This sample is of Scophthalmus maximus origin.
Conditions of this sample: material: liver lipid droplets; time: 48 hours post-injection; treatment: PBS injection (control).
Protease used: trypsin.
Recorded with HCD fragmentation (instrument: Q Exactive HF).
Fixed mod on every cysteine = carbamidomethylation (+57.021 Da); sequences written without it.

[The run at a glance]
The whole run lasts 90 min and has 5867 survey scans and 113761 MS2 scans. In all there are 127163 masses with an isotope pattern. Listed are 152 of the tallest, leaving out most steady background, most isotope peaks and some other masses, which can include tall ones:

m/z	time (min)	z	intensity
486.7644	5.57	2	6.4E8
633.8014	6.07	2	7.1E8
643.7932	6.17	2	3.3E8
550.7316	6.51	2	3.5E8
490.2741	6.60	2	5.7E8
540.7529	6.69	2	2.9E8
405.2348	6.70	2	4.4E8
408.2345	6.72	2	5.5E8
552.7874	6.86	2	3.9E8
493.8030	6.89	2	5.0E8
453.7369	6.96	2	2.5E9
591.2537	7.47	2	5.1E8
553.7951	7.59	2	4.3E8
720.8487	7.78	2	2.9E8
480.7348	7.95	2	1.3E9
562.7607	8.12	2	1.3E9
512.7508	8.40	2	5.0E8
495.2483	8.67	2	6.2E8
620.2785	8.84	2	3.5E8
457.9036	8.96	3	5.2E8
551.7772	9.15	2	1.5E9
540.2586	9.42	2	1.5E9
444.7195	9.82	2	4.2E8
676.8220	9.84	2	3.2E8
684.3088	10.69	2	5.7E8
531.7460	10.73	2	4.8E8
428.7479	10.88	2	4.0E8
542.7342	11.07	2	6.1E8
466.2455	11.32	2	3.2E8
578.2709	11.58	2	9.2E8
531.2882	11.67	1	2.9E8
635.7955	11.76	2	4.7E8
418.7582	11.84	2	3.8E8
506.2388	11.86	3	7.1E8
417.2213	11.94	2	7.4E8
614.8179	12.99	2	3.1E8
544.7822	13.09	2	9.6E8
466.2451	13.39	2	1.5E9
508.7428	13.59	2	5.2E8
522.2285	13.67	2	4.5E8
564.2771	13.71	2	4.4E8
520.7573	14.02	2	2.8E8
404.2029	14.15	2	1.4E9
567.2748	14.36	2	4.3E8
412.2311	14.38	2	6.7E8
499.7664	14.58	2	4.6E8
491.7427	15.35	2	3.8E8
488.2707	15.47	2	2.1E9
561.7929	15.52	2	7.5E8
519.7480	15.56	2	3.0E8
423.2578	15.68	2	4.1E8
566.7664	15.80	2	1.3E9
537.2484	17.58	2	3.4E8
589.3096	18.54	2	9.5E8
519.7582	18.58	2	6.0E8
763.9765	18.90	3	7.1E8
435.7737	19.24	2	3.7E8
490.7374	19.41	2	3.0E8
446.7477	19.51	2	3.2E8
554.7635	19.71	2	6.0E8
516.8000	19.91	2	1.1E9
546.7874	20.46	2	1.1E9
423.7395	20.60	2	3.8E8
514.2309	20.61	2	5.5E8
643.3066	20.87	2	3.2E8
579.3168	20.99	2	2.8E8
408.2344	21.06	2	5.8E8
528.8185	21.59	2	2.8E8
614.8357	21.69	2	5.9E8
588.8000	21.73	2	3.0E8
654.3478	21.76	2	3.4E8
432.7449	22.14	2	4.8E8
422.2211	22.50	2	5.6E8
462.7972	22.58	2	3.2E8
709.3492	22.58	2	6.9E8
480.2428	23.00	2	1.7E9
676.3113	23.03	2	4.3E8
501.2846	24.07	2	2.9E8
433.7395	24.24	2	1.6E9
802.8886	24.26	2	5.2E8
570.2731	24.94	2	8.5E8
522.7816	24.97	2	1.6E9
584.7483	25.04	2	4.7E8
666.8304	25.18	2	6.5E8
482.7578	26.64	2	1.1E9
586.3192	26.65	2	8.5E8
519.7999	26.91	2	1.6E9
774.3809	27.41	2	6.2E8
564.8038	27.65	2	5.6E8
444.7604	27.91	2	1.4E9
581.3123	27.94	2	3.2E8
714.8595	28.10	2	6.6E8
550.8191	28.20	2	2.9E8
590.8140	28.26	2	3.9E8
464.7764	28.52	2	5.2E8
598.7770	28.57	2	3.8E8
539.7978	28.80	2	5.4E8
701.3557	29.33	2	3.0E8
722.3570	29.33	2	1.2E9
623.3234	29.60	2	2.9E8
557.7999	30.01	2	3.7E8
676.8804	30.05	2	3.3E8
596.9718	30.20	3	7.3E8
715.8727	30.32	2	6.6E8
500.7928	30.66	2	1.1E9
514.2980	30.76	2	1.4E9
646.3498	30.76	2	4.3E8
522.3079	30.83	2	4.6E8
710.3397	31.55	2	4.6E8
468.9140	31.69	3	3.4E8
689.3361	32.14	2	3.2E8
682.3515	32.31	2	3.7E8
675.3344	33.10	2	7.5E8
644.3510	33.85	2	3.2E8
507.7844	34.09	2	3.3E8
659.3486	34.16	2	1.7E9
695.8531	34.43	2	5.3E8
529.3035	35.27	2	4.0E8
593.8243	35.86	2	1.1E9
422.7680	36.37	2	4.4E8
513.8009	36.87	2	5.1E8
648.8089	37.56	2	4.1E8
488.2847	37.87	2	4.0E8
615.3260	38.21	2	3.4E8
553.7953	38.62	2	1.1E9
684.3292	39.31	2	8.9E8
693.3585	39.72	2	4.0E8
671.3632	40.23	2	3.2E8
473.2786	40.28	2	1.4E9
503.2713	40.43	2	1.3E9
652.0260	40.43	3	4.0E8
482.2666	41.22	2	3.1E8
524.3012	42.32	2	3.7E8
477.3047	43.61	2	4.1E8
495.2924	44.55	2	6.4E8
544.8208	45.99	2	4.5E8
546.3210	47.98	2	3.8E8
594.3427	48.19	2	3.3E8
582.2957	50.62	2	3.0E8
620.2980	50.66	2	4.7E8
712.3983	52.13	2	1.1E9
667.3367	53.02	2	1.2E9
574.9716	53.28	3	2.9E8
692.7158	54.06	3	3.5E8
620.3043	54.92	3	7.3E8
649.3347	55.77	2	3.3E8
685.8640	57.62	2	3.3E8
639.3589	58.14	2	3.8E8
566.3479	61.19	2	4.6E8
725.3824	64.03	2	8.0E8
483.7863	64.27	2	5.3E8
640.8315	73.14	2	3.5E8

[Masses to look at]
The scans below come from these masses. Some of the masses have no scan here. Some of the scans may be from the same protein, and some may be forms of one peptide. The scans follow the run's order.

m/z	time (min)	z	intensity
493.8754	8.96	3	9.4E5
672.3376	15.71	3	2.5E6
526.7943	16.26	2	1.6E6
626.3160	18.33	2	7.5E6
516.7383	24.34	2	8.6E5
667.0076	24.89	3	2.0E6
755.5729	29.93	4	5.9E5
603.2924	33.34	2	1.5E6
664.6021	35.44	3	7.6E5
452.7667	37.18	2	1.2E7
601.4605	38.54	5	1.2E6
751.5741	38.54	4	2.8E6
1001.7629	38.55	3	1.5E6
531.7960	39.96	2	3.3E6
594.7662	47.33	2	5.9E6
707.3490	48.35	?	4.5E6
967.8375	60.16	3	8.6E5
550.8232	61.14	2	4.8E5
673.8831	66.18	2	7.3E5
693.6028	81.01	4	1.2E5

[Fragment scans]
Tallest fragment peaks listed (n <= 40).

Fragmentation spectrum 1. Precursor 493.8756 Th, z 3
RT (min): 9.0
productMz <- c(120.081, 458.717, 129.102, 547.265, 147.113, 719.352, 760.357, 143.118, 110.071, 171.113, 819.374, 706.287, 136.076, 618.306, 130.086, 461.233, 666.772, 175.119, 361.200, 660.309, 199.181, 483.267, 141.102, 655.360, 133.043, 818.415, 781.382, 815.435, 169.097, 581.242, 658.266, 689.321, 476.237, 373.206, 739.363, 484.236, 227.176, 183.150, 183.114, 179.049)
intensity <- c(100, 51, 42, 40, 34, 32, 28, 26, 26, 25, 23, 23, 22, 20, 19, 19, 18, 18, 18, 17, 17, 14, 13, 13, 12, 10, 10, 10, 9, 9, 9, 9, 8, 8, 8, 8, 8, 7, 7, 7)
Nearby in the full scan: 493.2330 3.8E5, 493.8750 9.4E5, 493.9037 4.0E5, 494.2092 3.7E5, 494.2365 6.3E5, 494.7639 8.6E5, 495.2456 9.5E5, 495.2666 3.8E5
Top hit: FGNCGYHNYGYK, probability 90%
Source protein: Putative disintegrin and metalloproteinase domain-containing protein 9 (SMAX5B_015254, A0A2U9BU60)
Matched peaks: imm(H) (110.071), imm(F) (120.081), y1-H2O (129.102), y1-NH3 (130.086), imm(C(cam)) (133.043), imm(Y) (136.076), y1 (147.113), y9++ (581.242), y11-NH3++ (658.266), y11++ (666.772)
Another precursor seems to contribute: VAVTAPGM(+15.99)AR, 2+, precursor 494.76. Ions: b2 (171.113), y1 (175.119), y5 (547.265), y6 (618.306), y7 (719.352), y8 (818.415)

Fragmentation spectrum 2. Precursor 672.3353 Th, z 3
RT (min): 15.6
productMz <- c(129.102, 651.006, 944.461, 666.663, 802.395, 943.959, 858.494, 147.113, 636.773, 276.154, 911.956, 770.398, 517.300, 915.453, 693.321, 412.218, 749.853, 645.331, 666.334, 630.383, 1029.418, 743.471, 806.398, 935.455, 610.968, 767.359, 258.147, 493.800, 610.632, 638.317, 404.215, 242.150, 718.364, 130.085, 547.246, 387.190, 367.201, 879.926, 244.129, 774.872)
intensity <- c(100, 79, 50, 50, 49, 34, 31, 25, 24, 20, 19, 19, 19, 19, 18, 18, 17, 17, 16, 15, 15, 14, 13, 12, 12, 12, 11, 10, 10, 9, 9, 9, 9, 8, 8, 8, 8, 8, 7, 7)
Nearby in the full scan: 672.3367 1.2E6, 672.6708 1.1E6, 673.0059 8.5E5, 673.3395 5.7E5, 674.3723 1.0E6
Top hit: KGPEPEEM(+15.99)DKDIILQEK, probability 99%
Source protein: Septin-type G domain-containing protein (F2P81_000803, A0A6A4TU44)
Matched peaks: y1-H2O (129.102), y1-NH3 (130.085), y1 (147.113), int LQ (242.150), int DK (244.129), y2-H2O (258.147), y2 (276.154), y3-NH3 (387.190), y3 (404.215), b4 (412.218), y8++ (493.800), y4 (517.300), y15+++ (610.632), y15+++ iso1 (610.968), y5 (630.383), b11++ (636.773), b6 (638.317), parent-CH4SO+++ (651.006), parent-H2O+++ (666.334), parent-NH3+++ (666.663), b12++ (693.321), y6 (743.471), b13++ (749.853), b7 (767.359), y13-CH4SO++ (770.398), y13++ (802.395), b14++ (806.398), y7 (858.494), y16-CH4SO++ (911.956), y15++ (915.453), y16-NH3++ (935.455), y16++ (943.959), y16++ iso1 (944.461), b9 (1029.418)

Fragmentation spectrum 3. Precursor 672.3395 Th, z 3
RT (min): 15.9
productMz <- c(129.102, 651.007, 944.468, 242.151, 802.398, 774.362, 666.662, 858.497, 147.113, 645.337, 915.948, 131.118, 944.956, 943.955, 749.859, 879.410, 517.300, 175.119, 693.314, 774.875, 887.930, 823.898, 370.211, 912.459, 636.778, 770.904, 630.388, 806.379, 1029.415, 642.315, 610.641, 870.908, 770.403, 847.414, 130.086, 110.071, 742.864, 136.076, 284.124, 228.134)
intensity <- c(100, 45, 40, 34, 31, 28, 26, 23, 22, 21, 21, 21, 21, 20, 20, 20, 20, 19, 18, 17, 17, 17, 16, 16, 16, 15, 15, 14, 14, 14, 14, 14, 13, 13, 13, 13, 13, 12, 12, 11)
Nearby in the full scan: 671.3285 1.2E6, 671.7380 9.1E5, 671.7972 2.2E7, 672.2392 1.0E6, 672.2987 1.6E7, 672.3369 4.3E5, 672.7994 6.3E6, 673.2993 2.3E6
Same precursor as scan 2 and at about the same time. Shared peaks include that scan's b12++, b13++, y1, y4, y5, y7, y13++ and y16++.
Top hit: KGPEPEEM(+15.99)DKDIILQEK, probability 99%
Source protein: Septin-type G domain-containing protein (F2P81_000803, A0A6A4TU44)
Matched peaks: y1-H2O (129.102), y1-NH3 (130.086), y1 (147.113), int GPE (284.124), y4 (517.300), y5 (630.388), b11++ (636.778), parent-CH4SO+++ (651.007), parent-NH3+++ (666.662), b12++ (693.314), b13++ (749.859), y13-CH4SO++ (770.403), y13-CH4SO++ iso1 (770.904), y13++ (802.398), y7 (858.497), y16++ (943.955), b9 (1029.415)

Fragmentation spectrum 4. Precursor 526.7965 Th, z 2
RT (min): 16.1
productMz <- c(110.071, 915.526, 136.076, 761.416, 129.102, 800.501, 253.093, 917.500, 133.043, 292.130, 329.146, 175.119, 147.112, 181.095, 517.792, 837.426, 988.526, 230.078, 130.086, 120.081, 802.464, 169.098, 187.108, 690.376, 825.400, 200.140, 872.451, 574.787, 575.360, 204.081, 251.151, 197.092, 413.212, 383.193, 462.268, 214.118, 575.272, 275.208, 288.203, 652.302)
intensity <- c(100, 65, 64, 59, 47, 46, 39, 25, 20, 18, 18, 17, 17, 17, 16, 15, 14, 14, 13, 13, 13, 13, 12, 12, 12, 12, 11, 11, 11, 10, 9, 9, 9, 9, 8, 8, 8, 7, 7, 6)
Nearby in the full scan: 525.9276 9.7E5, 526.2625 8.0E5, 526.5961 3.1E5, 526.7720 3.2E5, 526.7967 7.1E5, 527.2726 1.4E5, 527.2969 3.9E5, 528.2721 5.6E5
Top hit: HDSAQLILR, probability 99%
Source protein: Putative disintegrin and metalloproteinase domain-containing protein 9 (SMAX5B_015254, A0A2U9BU60)
Matched peaks: imm(H) (110.071), y1 (175.119), b2 (253.093), y2 (288.203), parent-H2O++ (517.792), b6 (652.302), y7 (800.501), y8 (915.526)

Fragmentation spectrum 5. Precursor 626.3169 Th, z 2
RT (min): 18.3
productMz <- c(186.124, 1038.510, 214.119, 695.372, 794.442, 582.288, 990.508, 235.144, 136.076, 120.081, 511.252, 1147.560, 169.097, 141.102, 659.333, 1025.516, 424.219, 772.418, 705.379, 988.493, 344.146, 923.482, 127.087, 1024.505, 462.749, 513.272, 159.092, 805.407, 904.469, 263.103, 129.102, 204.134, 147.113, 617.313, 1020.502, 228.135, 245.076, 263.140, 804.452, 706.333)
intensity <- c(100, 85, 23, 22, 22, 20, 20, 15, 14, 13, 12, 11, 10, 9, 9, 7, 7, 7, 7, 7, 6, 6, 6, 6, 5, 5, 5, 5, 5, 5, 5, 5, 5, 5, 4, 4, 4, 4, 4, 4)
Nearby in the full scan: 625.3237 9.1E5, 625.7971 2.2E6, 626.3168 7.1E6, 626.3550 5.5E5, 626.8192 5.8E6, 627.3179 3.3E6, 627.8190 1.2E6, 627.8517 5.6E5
Top hit: NVN(+0.98)EVIASGYGK, probability 99%
Source protein: Ferritin (F2P81_004458, A0A6A4TJQ5)
Matched peaks: y1-H2O (129.102), imm(Y) (136.076), y1 (147.113), a2 (186.124), y2 (204.134), b2 (214.119), int N(+0.98)E (245.076), int VN(+0.98)E (344.146), y4 (424.219), y5 (511.252), y6 (582.288), parent-H2O++ (617.313), y7 (695.372), y8 (794.442), y9 (923.482), y10-H2O (1020.502), y10 (1038.510)

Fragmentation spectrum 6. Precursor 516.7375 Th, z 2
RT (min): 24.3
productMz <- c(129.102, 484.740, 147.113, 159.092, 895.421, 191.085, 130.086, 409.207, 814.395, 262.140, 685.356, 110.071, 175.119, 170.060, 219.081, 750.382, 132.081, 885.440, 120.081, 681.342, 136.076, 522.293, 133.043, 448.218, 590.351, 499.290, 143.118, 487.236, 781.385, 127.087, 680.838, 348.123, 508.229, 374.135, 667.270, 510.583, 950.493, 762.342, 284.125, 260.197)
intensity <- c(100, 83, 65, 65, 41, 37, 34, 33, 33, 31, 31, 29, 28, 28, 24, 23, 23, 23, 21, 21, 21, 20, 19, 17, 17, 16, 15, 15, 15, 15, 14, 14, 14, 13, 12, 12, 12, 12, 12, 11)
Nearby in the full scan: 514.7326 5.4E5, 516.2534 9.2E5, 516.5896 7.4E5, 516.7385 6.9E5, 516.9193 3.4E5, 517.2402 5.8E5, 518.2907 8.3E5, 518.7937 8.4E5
Top hit: M(+15.99)AEYLFDK, probability 99%
Source protein: Ferritin (F2P81_004458, A0A6A4TJQ5)
Matched peaks: imm(F) (120.081), y1-H2O (129.102), y1-NH3 (130.086), imm(Y) (136.076), y1 (147.113), a2 (191.085), b2 (219.081), y2 (262.140), b3-CH4SO (284.125), b3 (348.123), y3 (409.207), parent-CH4SO++ (484.740), parent-NH3++ (508.229), y4 (522.293), y5 (685.356), y6 (814.395), y7 (885.440)

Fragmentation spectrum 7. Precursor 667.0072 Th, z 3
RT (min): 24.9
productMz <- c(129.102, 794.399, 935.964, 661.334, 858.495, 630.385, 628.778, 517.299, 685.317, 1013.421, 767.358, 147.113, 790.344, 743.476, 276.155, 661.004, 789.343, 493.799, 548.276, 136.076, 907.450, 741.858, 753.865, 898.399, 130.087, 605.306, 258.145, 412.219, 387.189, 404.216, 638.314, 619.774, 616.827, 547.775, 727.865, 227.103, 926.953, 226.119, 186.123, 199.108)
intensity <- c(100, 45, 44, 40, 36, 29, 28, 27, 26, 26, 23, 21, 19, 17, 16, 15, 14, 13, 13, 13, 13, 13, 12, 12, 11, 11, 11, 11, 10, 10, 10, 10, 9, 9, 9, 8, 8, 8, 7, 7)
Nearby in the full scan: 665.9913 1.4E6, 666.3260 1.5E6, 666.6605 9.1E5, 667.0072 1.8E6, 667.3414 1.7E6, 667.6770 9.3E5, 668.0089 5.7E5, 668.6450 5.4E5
Compared with scan 2, this peptide measures about 15.98 Da lighter. Shared peaks include scan 2's y1, y2, y3, y4, y5, y6, y7 and y8++. Shifted by that mass, divided by the ion's charge: scan 2's b9 to 1013.421, b11++ to 628.778, b12++ to 685.317, b13++ to 741.858, y13++ to 794.399.
Top hit: KGPEPEEMDKDIILQEK, probability 99%
Source protein: Septin-type G domain-containing protein (F2P81_000803, A0A6A4TU44)
Matched peaks: y1-H2O (129.102), y1-NH3 (130.087), y1 (147.113), b2 (186.123), int PE-CO (199.108), int PE (227.103), y2-H2O (258.145), y2 (276.155), y3-NH3 (387.189), y3 (404.216), b4 (412.219), y8++ (493.799), y4 (517.299), y15+++ (605.306), y10++ (616.827), b11-H2O++ (619.774), b11++ (628.778), y5 (630.385), b6 (638.314), parent-H2O+++ (661.004), parent-NH3+++ (661.334), b12++ (685.317), b13++ (741.858), y6 (743.476), b7 (767.358), y13++ (794.399), y7 (858.495), b8 (898.399), y15++ (907.450), b16++ (926.953), y16++ (935.964), b9 (1013.421)

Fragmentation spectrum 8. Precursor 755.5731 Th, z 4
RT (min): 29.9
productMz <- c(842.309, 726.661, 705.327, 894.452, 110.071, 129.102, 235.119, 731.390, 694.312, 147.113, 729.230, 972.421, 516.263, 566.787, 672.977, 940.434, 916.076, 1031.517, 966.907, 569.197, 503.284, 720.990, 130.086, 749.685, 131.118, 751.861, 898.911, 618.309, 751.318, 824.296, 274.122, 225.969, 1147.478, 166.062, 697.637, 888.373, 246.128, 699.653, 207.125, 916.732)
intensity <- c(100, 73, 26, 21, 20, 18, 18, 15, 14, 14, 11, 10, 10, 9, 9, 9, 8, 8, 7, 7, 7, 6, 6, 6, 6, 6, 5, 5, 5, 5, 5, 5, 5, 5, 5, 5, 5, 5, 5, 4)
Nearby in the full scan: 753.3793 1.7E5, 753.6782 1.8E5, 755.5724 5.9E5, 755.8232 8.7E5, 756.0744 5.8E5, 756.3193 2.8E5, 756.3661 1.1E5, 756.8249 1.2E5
Top hit: LCSDHNDPHM(+15.99)CDFIETHYLDEQVK, probability 99%
Source protein: Ferritin (F2P81_004458, A0A6A4TJQ5)
Matched peaks: imm(H) (110.071), y1-H2O (129.102), y1-NH3 (130.086), y1 (147.113), int PH-CO (207.125), int PH (235.119), a2 (246.128), b2 (274.122), y4 (503.284), y8++ (516.263), y9++ (566.787), y5 (618.309), y16+++ (694.312), y17+++ (726.661), y6 (731.390), parent-NH3++++ (751.318), b7-H2O (824.296), b7 (842.309), y7 (894.452), y14++ (898.911), y15-CH4SO++ (940.434), y15++ (972.421), y8 (1031.517)

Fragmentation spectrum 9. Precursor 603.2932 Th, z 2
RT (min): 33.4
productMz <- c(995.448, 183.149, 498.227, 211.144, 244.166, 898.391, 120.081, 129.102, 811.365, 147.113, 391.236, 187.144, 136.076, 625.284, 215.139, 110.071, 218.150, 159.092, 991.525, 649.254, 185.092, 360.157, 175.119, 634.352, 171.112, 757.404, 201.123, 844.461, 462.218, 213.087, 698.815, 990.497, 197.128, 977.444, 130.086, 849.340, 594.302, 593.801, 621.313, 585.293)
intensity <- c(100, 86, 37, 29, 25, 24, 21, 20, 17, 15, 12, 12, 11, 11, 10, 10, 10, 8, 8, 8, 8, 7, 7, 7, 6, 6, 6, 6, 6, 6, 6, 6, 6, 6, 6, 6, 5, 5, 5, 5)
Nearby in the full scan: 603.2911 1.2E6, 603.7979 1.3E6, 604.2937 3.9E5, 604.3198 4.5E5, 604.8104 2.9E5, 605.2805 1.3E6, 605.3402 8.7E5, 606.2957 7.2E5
Top hit: PLPSWYDEAK, probability 99%
Source protein: Tissue alpha-L-fucosidase (F2P81_023434, A0A6A4RZP1)
Matched peaks: y1-H2O (129.102), y1-NH3 (130.086), imm(Y) (136.076), y1 (147.113), imm(W) (159.092), a2 (183.149), int PS (185.092), y2-NH3 (201.123), b2 (211.144), y2 (218.150), y4 (462.218), y8++ (498.227), y5 (625.284), y6 (811.365), y7 (898.391), y8-H2O (977.444), y8 (995.448)

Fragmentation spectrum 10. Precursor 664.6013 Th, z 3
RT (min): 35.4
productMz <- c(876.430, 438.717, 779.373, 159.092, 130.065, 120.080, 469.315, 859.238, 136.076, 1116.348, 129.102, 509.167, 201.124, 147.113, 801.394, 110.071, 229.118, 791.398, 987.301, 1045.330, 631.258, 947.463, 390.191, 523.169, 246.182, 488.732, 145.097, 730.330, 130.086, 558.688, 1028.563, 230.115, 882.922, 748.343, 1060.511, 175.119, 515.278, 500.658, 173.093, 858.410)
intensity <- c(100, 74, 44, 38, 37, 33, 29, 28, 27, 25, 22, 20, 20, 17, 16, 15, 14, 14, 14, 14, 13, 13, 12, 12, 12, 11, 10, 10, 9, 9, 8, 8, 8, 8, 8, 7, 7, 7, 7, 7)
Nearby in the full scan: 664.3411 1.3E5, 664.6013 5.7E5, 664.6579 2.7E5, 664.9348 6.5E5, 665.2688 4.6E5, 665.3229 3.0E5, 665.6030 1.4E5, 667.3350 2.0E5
Top hit: NCHCDDGWAPPFCEVK, probability 90%
Source protein: Putative disintegrin and metalloproteinase domain-containing protein 9 (SMAX5B_015254, A0A2U9BU60)
Matched peaks: imm(H) (110.071), imm(F) (120.080), y1-H2O (129.102), y1-NH3 (130.086), y1 (147.113), imm(W) (159.092), int EV-CO (201.124), int EV (229.118), y2 (246.182), y6++ (390.191), y7++ (438.717), b8++ (523.169), b9++ (558.688), int PPFCE (631.258), y6 (779.373), y7-H2O (858.410), b7 (859.238), y7 (876.430), y8 (947.463), b8 (1045.330), b9 (1116.348)

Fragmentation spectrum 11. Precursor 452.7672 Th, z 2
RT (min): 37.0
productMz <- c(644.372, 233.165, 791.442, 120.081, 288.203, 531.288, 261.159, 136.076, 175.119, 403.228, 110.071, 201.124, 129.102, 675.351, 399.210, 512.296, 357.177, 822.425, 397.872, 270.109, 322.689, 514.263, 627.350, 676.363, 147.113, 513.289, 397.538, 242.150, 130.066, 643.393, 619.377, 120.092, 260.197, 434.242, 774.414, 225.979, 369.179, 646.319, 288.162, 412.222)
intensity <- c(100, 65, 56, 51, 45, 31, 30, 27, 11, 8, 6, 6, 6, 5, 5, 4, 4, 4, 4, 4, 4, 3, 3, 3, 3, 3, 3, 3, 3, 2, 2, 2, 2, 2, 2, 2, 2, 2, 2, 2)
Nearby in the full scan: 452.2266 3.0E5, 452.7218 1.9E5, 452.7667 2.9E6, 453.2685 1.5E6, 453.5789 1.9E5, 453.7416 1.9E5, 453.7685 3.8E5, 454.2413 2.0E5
Top hit: IFLQDIR, probability 99%
Source protein: Ferritin (F2P81_004458, A0A6A4TJQ5)
Matched peaks: imm(F) (120.081), y1 (175.119), a2 (233.165), int LQ (242.150), b2 (261.159), y2 (288.203), y5++ (322.689), int LQD (357.177), y3 (403.228), y4-NH3 (514.263), y4 (531.288), y5-NH3 (627.350), y5 (644.372), y6-NH3 (774.414), y6 (791.442)

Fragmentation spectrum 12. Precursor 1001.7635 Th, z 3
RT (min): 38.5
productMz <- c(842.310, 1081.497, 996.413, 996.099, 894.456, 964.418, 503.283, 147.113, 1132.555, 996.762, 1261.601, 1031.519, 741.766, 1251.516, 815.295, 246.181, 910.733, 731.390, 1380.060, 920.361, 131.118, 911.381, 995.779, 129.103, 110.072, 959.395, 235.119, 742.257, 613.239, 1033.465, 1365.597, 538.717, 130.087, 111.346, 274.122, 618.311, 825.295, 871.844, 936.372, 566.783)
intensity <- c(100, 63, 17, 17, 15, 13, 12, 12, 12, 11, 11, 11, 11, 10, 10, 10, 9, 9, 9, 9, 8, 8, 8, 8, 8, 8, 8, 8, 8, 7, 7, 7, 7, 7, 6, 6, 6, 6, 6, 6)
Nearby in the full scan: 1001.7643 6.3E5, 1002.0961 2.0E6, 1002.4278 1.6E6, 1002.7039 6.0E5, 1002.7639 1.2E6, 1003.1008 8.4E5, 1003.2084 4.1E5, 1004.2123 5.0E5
Against scan 8, the neutral mass is about 15.99 Da lighter. The peaks in common include that scan's b7, y1, y4, y5, y6, y7, y8 and y9++. Moved by the same mass, divided by the ion's charge: scan 8's y15++ to 964.418.
Top hit: LCSDHNDPHMCDFIETHYLDEQVK, probability 99%
Source protein: Ferritin (F2P81_004458, A0A6A4TJQ5)
Matched peaks: imm(H) (110.072), y1-H2O (129.103), y1-NH3 (130.087), y1 (147.113), int PH (235.119), y2 (246.181), b2 (274.122), y4 (503.283), b9++ (538.717), y9++ (566.783), b5 (613.239), y5 (618.311), y6 (731.390), b12++ (741.766), b13++ (815.295), b7-NH3 (825.295), b7 (842.310), b14++ (871.844), y7 (894.456), b15++ (936.372), y15++ (964.418), parent-NH3+++ (996.099), y8 (1031.519), y17++ (1081.497), y9 (1132.555), y10 (1261.601), y22++ (1365.597)

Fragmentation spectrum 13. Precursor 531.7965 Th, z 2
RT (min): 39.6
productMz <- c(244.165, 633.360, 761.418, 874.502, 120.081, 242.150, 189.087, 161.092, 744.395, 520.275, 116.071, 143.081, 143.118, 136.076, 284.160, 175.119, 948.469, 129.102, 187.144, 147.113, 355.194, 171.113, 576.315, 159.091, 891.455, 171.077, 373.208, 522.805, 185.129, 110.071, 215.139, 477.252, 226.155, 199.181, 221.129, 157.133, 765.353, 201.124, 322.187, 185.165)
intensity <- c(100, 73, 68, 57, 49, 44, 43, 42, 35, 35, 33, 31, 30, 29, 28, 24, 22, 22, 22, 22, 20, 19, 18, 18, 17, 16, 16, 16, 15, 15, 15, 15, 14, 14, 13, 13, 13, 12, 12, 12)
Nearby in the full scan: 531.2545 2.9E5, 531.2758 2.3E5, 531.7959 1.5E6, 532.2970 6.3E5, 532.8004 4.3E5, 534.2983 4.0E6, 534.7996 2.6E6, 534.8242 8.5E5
Top hit: STLQLFEPK, probability 99%
Source protein: Tissue alpha-L-fucosidase (F2P81_023434, A0A6A4RZP1)
Matched peaks: imm(F) (120.081), y1-H2O (129.102), y1 (147.113), a2 (161.092), b2-H2O (171.077), int TL-CO (187.144), b2 (189.087), int TL (215.139), y2-H2O (226.155), int LQ (242.150), y2 (244.165), b3-H2O (284.160), y3-H2O (355.194), y3 (373.208), y4 (520.275), y5 (633.360), y6-NH3 (744.395), y6 (761.418), y7 (874.502)

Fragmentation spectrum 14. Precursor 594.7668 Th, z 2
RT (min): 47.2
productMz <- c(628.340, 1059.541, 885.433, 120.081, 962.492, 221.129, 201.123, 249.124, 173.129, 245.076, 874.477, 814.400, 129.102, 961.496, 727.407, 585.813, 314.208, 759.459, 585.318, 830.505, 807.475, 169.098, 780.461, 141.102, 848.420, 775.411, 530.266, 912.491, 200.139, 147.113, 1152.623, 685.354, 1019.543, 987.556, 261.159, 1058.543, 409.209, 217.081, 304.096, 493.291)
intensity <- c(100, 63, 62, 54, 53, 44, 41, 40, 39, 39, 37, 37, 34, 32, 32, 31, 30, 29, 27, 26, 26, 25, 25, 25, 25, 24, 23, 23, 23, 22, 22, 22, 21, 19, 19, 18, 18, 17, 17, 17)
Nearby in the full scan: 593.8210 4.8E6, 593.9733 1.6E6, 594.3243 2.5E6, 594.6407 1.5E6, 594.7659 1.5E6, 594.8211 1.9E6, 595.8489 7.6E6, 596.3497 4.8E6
Against scan 6, the neutral mass is about 156.06 Da heavier. The peaks in common include that scan's y1, y3, y5, y6 and y7.
Top hit: DGMAEYLFDK, probability 99%
Source protein: Ferritin (F2P81_004458, A0A6A4TJQ5)
Matched peaks: imm(F) (120.081), y1-H2O (129.102), y1 (147.113), b3 (304.096), y3 (409.209), y5 (685.354), y6 (814.400), y7 (885.433)

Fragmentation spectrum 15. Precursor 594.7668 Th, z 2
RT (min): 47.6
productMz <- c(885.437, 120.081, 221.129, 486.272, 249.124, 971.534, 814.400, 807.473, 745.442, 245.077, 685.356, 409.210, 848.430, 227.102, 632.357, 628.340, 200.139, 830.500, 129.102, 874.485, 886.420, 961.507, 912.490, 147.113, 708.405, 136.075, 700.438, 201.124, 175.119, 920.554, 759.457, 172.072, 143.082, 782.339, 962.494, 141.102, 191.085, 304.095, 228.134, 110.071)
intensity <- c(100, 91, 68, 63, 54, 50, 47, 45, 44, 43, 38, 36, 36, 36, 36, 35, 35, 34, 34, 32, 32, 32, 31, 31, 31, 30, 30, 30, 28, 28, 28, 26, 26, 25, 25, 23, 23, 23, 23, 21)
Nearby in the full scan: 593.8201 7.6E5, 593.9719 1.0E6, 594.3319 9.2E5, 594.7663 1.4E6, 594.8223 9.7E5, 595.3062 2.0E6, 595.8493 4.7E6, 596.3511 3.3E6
The same precursor as scan 14 and at about the same time. The peaks in common include scan 14's b3, y1, y3, y5, y6 and y7.
Top hit: DGMAEYLFDK, probability 99%
Source protein: Ferritin (F2P81_004458, A0A6A4TJQ5)
Matched peaks: imm(F) (120.081), y1-H2O (129.102), imm(Y) (136.075), y1 (147.113), b3 (304.095), y3 (409.210), y5 (685.356), y6 (814.400), y7 (885.437)

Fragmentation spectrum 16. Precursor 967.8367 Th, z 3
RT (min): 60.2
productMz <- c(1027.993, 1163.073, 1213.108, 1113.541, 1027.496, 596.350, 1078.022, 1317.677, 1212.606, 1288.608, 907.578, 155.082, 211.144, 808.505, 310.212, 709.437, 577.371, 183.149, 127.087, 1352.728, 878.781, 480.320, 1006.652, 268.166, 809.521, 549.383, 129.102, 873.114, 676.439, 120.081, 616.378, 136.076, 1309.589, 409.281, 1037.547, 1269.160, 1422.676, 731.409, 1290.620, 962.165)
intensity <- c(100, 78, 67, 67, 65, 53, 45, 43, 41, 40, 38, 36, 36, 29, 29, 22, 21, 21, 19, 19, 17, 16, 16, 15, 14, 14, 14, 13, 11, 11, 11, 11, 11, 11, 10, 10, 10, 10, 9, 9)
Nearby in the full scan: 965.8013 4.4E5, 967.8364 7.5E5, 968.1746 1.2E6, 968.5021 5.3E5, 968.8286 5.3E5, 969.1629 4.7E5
Top hit: GPLPLVVATPSGGVRPDPESEDDILNTR, probability 90%
Source protein: Small ribosomal subunit protein uS5m (mrps5, A0A2U9CDK5)
Matched peaks: a2 (127.087), b2 (155.082), int PL-CO (183.149), int PL (211.144), b3 (268.166), int PLV (310.212), int PLVV (409.281), int PLVVA (480.320), b6 (577.371), y5 (616.378), b7 (676.439), y6 (731.409), y25+++ (878.781), parent-NH3+++ (962.165), y19++ (1027.496), y19++ iso1 (1027.993), y20++ (1078.022), y21++ (1113.541), y22++ (1163.073), y23++ (1212.606), y23++ iso1 (1213.108), y24++ (1269.160), y11 (1288.608), y25++ (1317.677)
Another precursor seems to contribute: VTGHM(+15.99)GPDQLDAALQGCEVVVIPAGVPR, 3+, precursor 968.16. Ions: y6 (596.350), y7 (709.437), y8 (808.505), y9 (907.578), b13 (1309.589), b14 (1422.676)

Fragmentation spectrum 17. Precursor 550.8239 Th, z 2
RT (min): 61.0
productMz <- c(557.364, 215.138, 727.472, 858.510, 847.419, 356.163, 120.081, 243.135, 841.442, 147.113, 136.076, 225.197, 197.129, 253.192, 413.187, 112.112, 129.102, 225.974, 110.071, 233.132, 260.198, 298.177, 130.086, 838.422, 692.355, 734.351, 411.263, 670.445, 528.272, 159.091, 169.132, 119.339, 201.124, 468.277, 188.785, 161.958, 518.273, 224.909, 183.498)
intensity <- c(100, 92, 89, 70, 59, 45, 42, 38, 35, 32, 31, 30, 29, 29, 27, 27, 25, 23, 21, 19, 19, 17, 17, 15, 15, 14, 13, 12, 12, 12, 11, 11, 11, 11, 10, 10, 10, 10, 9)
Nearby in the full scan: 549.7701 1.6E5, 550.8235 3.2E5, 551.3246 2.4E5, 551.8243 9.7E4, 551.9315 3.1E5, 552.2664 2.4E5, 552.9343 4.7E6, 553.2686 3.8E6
Top hit: ELMGLPSIIK, probability 99%
Source protein: Tissue alpha-L-fucosidase (F2P81_023434, A0A6A4RZP1)
Matched peaks: y1-H2O (129.102), y1-NH3 (130.086), y1 (147.113), int SI (201.124), a2 (215.138), b2 (243.135), y2 (260.198), int LPS (298.177), b3-H2O (356.163), int LPSI (411.263), b4-H2O (413.187), y5 (557.364), y6 (670.445), y7 (727.472), b8 (841.442), y8 (858.510)

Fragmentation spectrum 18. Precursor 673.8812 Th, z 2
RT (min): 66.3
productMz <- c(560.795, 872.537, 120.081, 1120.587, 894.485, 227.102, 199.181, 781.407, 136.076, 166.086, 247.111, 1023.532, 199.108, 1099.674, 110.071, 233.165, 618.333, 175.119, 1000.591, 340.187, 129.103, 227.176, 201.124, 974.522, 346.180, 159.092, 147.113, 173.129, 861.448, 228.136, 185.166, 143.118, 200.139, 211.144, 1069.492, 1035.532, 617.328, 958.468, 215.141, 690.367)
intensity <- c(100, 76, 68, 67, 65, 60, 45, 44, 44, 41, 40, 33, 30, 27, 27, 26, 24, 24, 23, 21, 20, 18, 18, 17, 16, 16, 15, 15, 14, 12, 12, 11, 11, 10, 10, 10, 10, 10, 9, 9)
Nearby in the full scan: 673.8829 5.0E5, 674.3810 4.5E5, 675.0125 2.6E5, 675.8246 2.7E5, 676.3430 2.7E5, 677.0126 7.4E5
Top hit: LLPELYNMVVR, probability 99%
Source protein: Tissue alpha-L-fucosidase (F2P81_023434, A0A6A4RZP1)
Matched peaks: imm(Y) (136.076), y1 (175.119), int PE-CO (199.108), a2 (199.181), int LP (211.144), int PE (227.102), b2 (227.176), int LPE (340.187), y9++ (560.795), y10++ (617.328), y5 (618.333), y6 (781.407), y7 (894.485), y8 (1023.532), y9 (1120.587)

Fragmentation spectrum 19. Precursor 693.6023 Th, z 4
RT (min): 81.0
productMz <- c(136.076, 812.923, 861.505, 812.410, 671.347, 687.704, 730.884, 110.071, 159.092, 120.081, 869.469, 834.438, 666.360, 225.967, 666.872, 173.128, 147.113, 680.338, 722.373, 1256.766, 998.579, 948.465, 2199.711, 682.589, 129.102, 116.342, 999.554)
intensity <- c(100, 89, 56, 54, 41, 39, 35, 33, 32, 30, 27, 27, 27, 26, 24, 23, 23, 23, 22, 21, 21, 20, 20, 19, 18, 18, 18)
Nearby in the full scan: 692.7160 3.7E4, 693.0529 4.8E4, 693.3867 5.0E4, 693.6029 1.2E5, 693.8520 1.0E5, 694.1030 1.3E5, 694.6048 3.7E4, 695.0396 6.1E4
Top hit: SLHYGLYNSLYEWFHPLYLLDK, probability 90%
Source protein: Tissue alpha-L-fucosidase (F2P81_023434, A0A6A4RZP1)
Matched peaks: imm(H) (110.071), imm(F) (120.081), y1-H2O (129.102), imm(Y) (136.076), y1 (147.113), imm(W) (159.092), a2 (173.128), y10++ (666.360), b6 (671.347), y11-NH3++ (722.373), y11++ (730.884), y12++ (812.410), y7 (861.505), b8 (948.465), y8 (998.579)

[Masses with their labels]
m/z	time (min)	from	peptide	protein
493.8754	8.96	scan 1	FGNCGYHNYGYK	Putative disintegrin and metalloproteinase domain-containing protein 9 (A0A2U9BU60)
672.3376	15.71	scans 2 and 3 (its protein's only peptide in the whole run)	KGPEPEEM(+15.99)DKDIILQEK	Septin-type G domain-containing protein (A0A6A4TU44) (rests on one peptide)
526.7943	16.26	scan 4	HDSAQLILR	Putative disintegrin and metalloproteinase domain-containing protein 9 (A0A2U9BU60)
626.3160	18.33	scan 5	NVN(+0.98)EVIASGYGK	Ferritin (A0A6A4TJQ5)
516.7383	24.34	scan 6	M(+15.99)AEYLFDK	Ferritin (A0A6A4TJQ5)
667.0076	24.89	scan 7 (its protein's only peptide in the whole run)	KGPEPEEMDKDIILQEK	Septin-type G domain-containing protein (A0A6A4TU44) (rests on one peptide)
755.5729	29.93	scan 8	LCSDHNDPHM(+15.99)CDFIETHYLDEQVK	Ferritin (A0A6A4TJQ5)
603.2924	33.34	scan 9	PLPSWYDEAK	Tissue alpha-L-fucosidase (A0A6A4RZP1)
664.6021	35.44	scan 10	NCHCDDGWAPPFCEVK	Putative disintegrin and metalloproteinase domain-containing protein 9 (A0A2U9BU60)
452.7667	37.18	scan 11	IFLQDIR	Ferritin (A0A6A4TJQ5)
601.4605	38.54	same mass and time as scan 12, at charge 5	LCSDHNDPHMCDFIETHYLDEQVK	Ferritin (A0A6A4TJQ5)
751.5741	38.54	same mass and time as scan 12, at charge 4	LCSDHNDPHMCDFIETHYLDEQVK	Ferritin (A0A6A4TJQ5)
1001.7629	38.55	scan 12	LCSDHNDPHMCDFIETHYLDEQVK	Ferritin (A0A6A4TJQ5)
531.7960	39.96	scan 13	STLQLFEPK	Tissue alpha-L-fucosidase (A0A6A4RZP1)
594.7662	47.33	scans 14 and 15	DGMAEYLFDK	Ferritin (A0A6A4TJQ5)
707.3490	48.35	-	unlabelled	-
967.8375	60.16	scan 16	GPLPLVVATPSGGVRPDPESEDDILNTR	mrps5
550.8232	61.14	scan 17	ELMGLPSIIK	Tissue alpha-L-fucosidase (A0A6A4RZP1)
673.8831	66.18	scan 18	LLPELYNMVVR	Tissue alpha-L-fucosidase (A0A6A4RZP1)
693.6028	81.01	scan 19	SLHYGLYNSLYEWFHPLYLLDK	Tissue alpha-L-fucosidase (A0A6A4RZP1)

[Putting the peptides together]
- Scans 1, 4 and 10: 3 peptides of Putative disintegrin and metalloproteinase domain-containing protein 9 (SMAX5B_015254, A0A2U9BU60). These scans cover residues 373-381, 626-637 and 737-752 of its 1008 residues.
- Scans 5, 6, 8, 11, 12, 14 and 15: 5 peptides of Ferritin (F2P81_004458, A0A6A4TJQ5). These scans cover residues 239-250, 399-405, 439-462 and 482-491 of its 499 residues.
- Scans 9, 13, 17, 18 and 19: 5 peptides of Tissue alpha-L-fucosidase (F2P81_023434, A0A6A4RZP1). These scans cover residues 30-39, 160-181, 195-205, 298-307 and 390-398 of its 558 residues.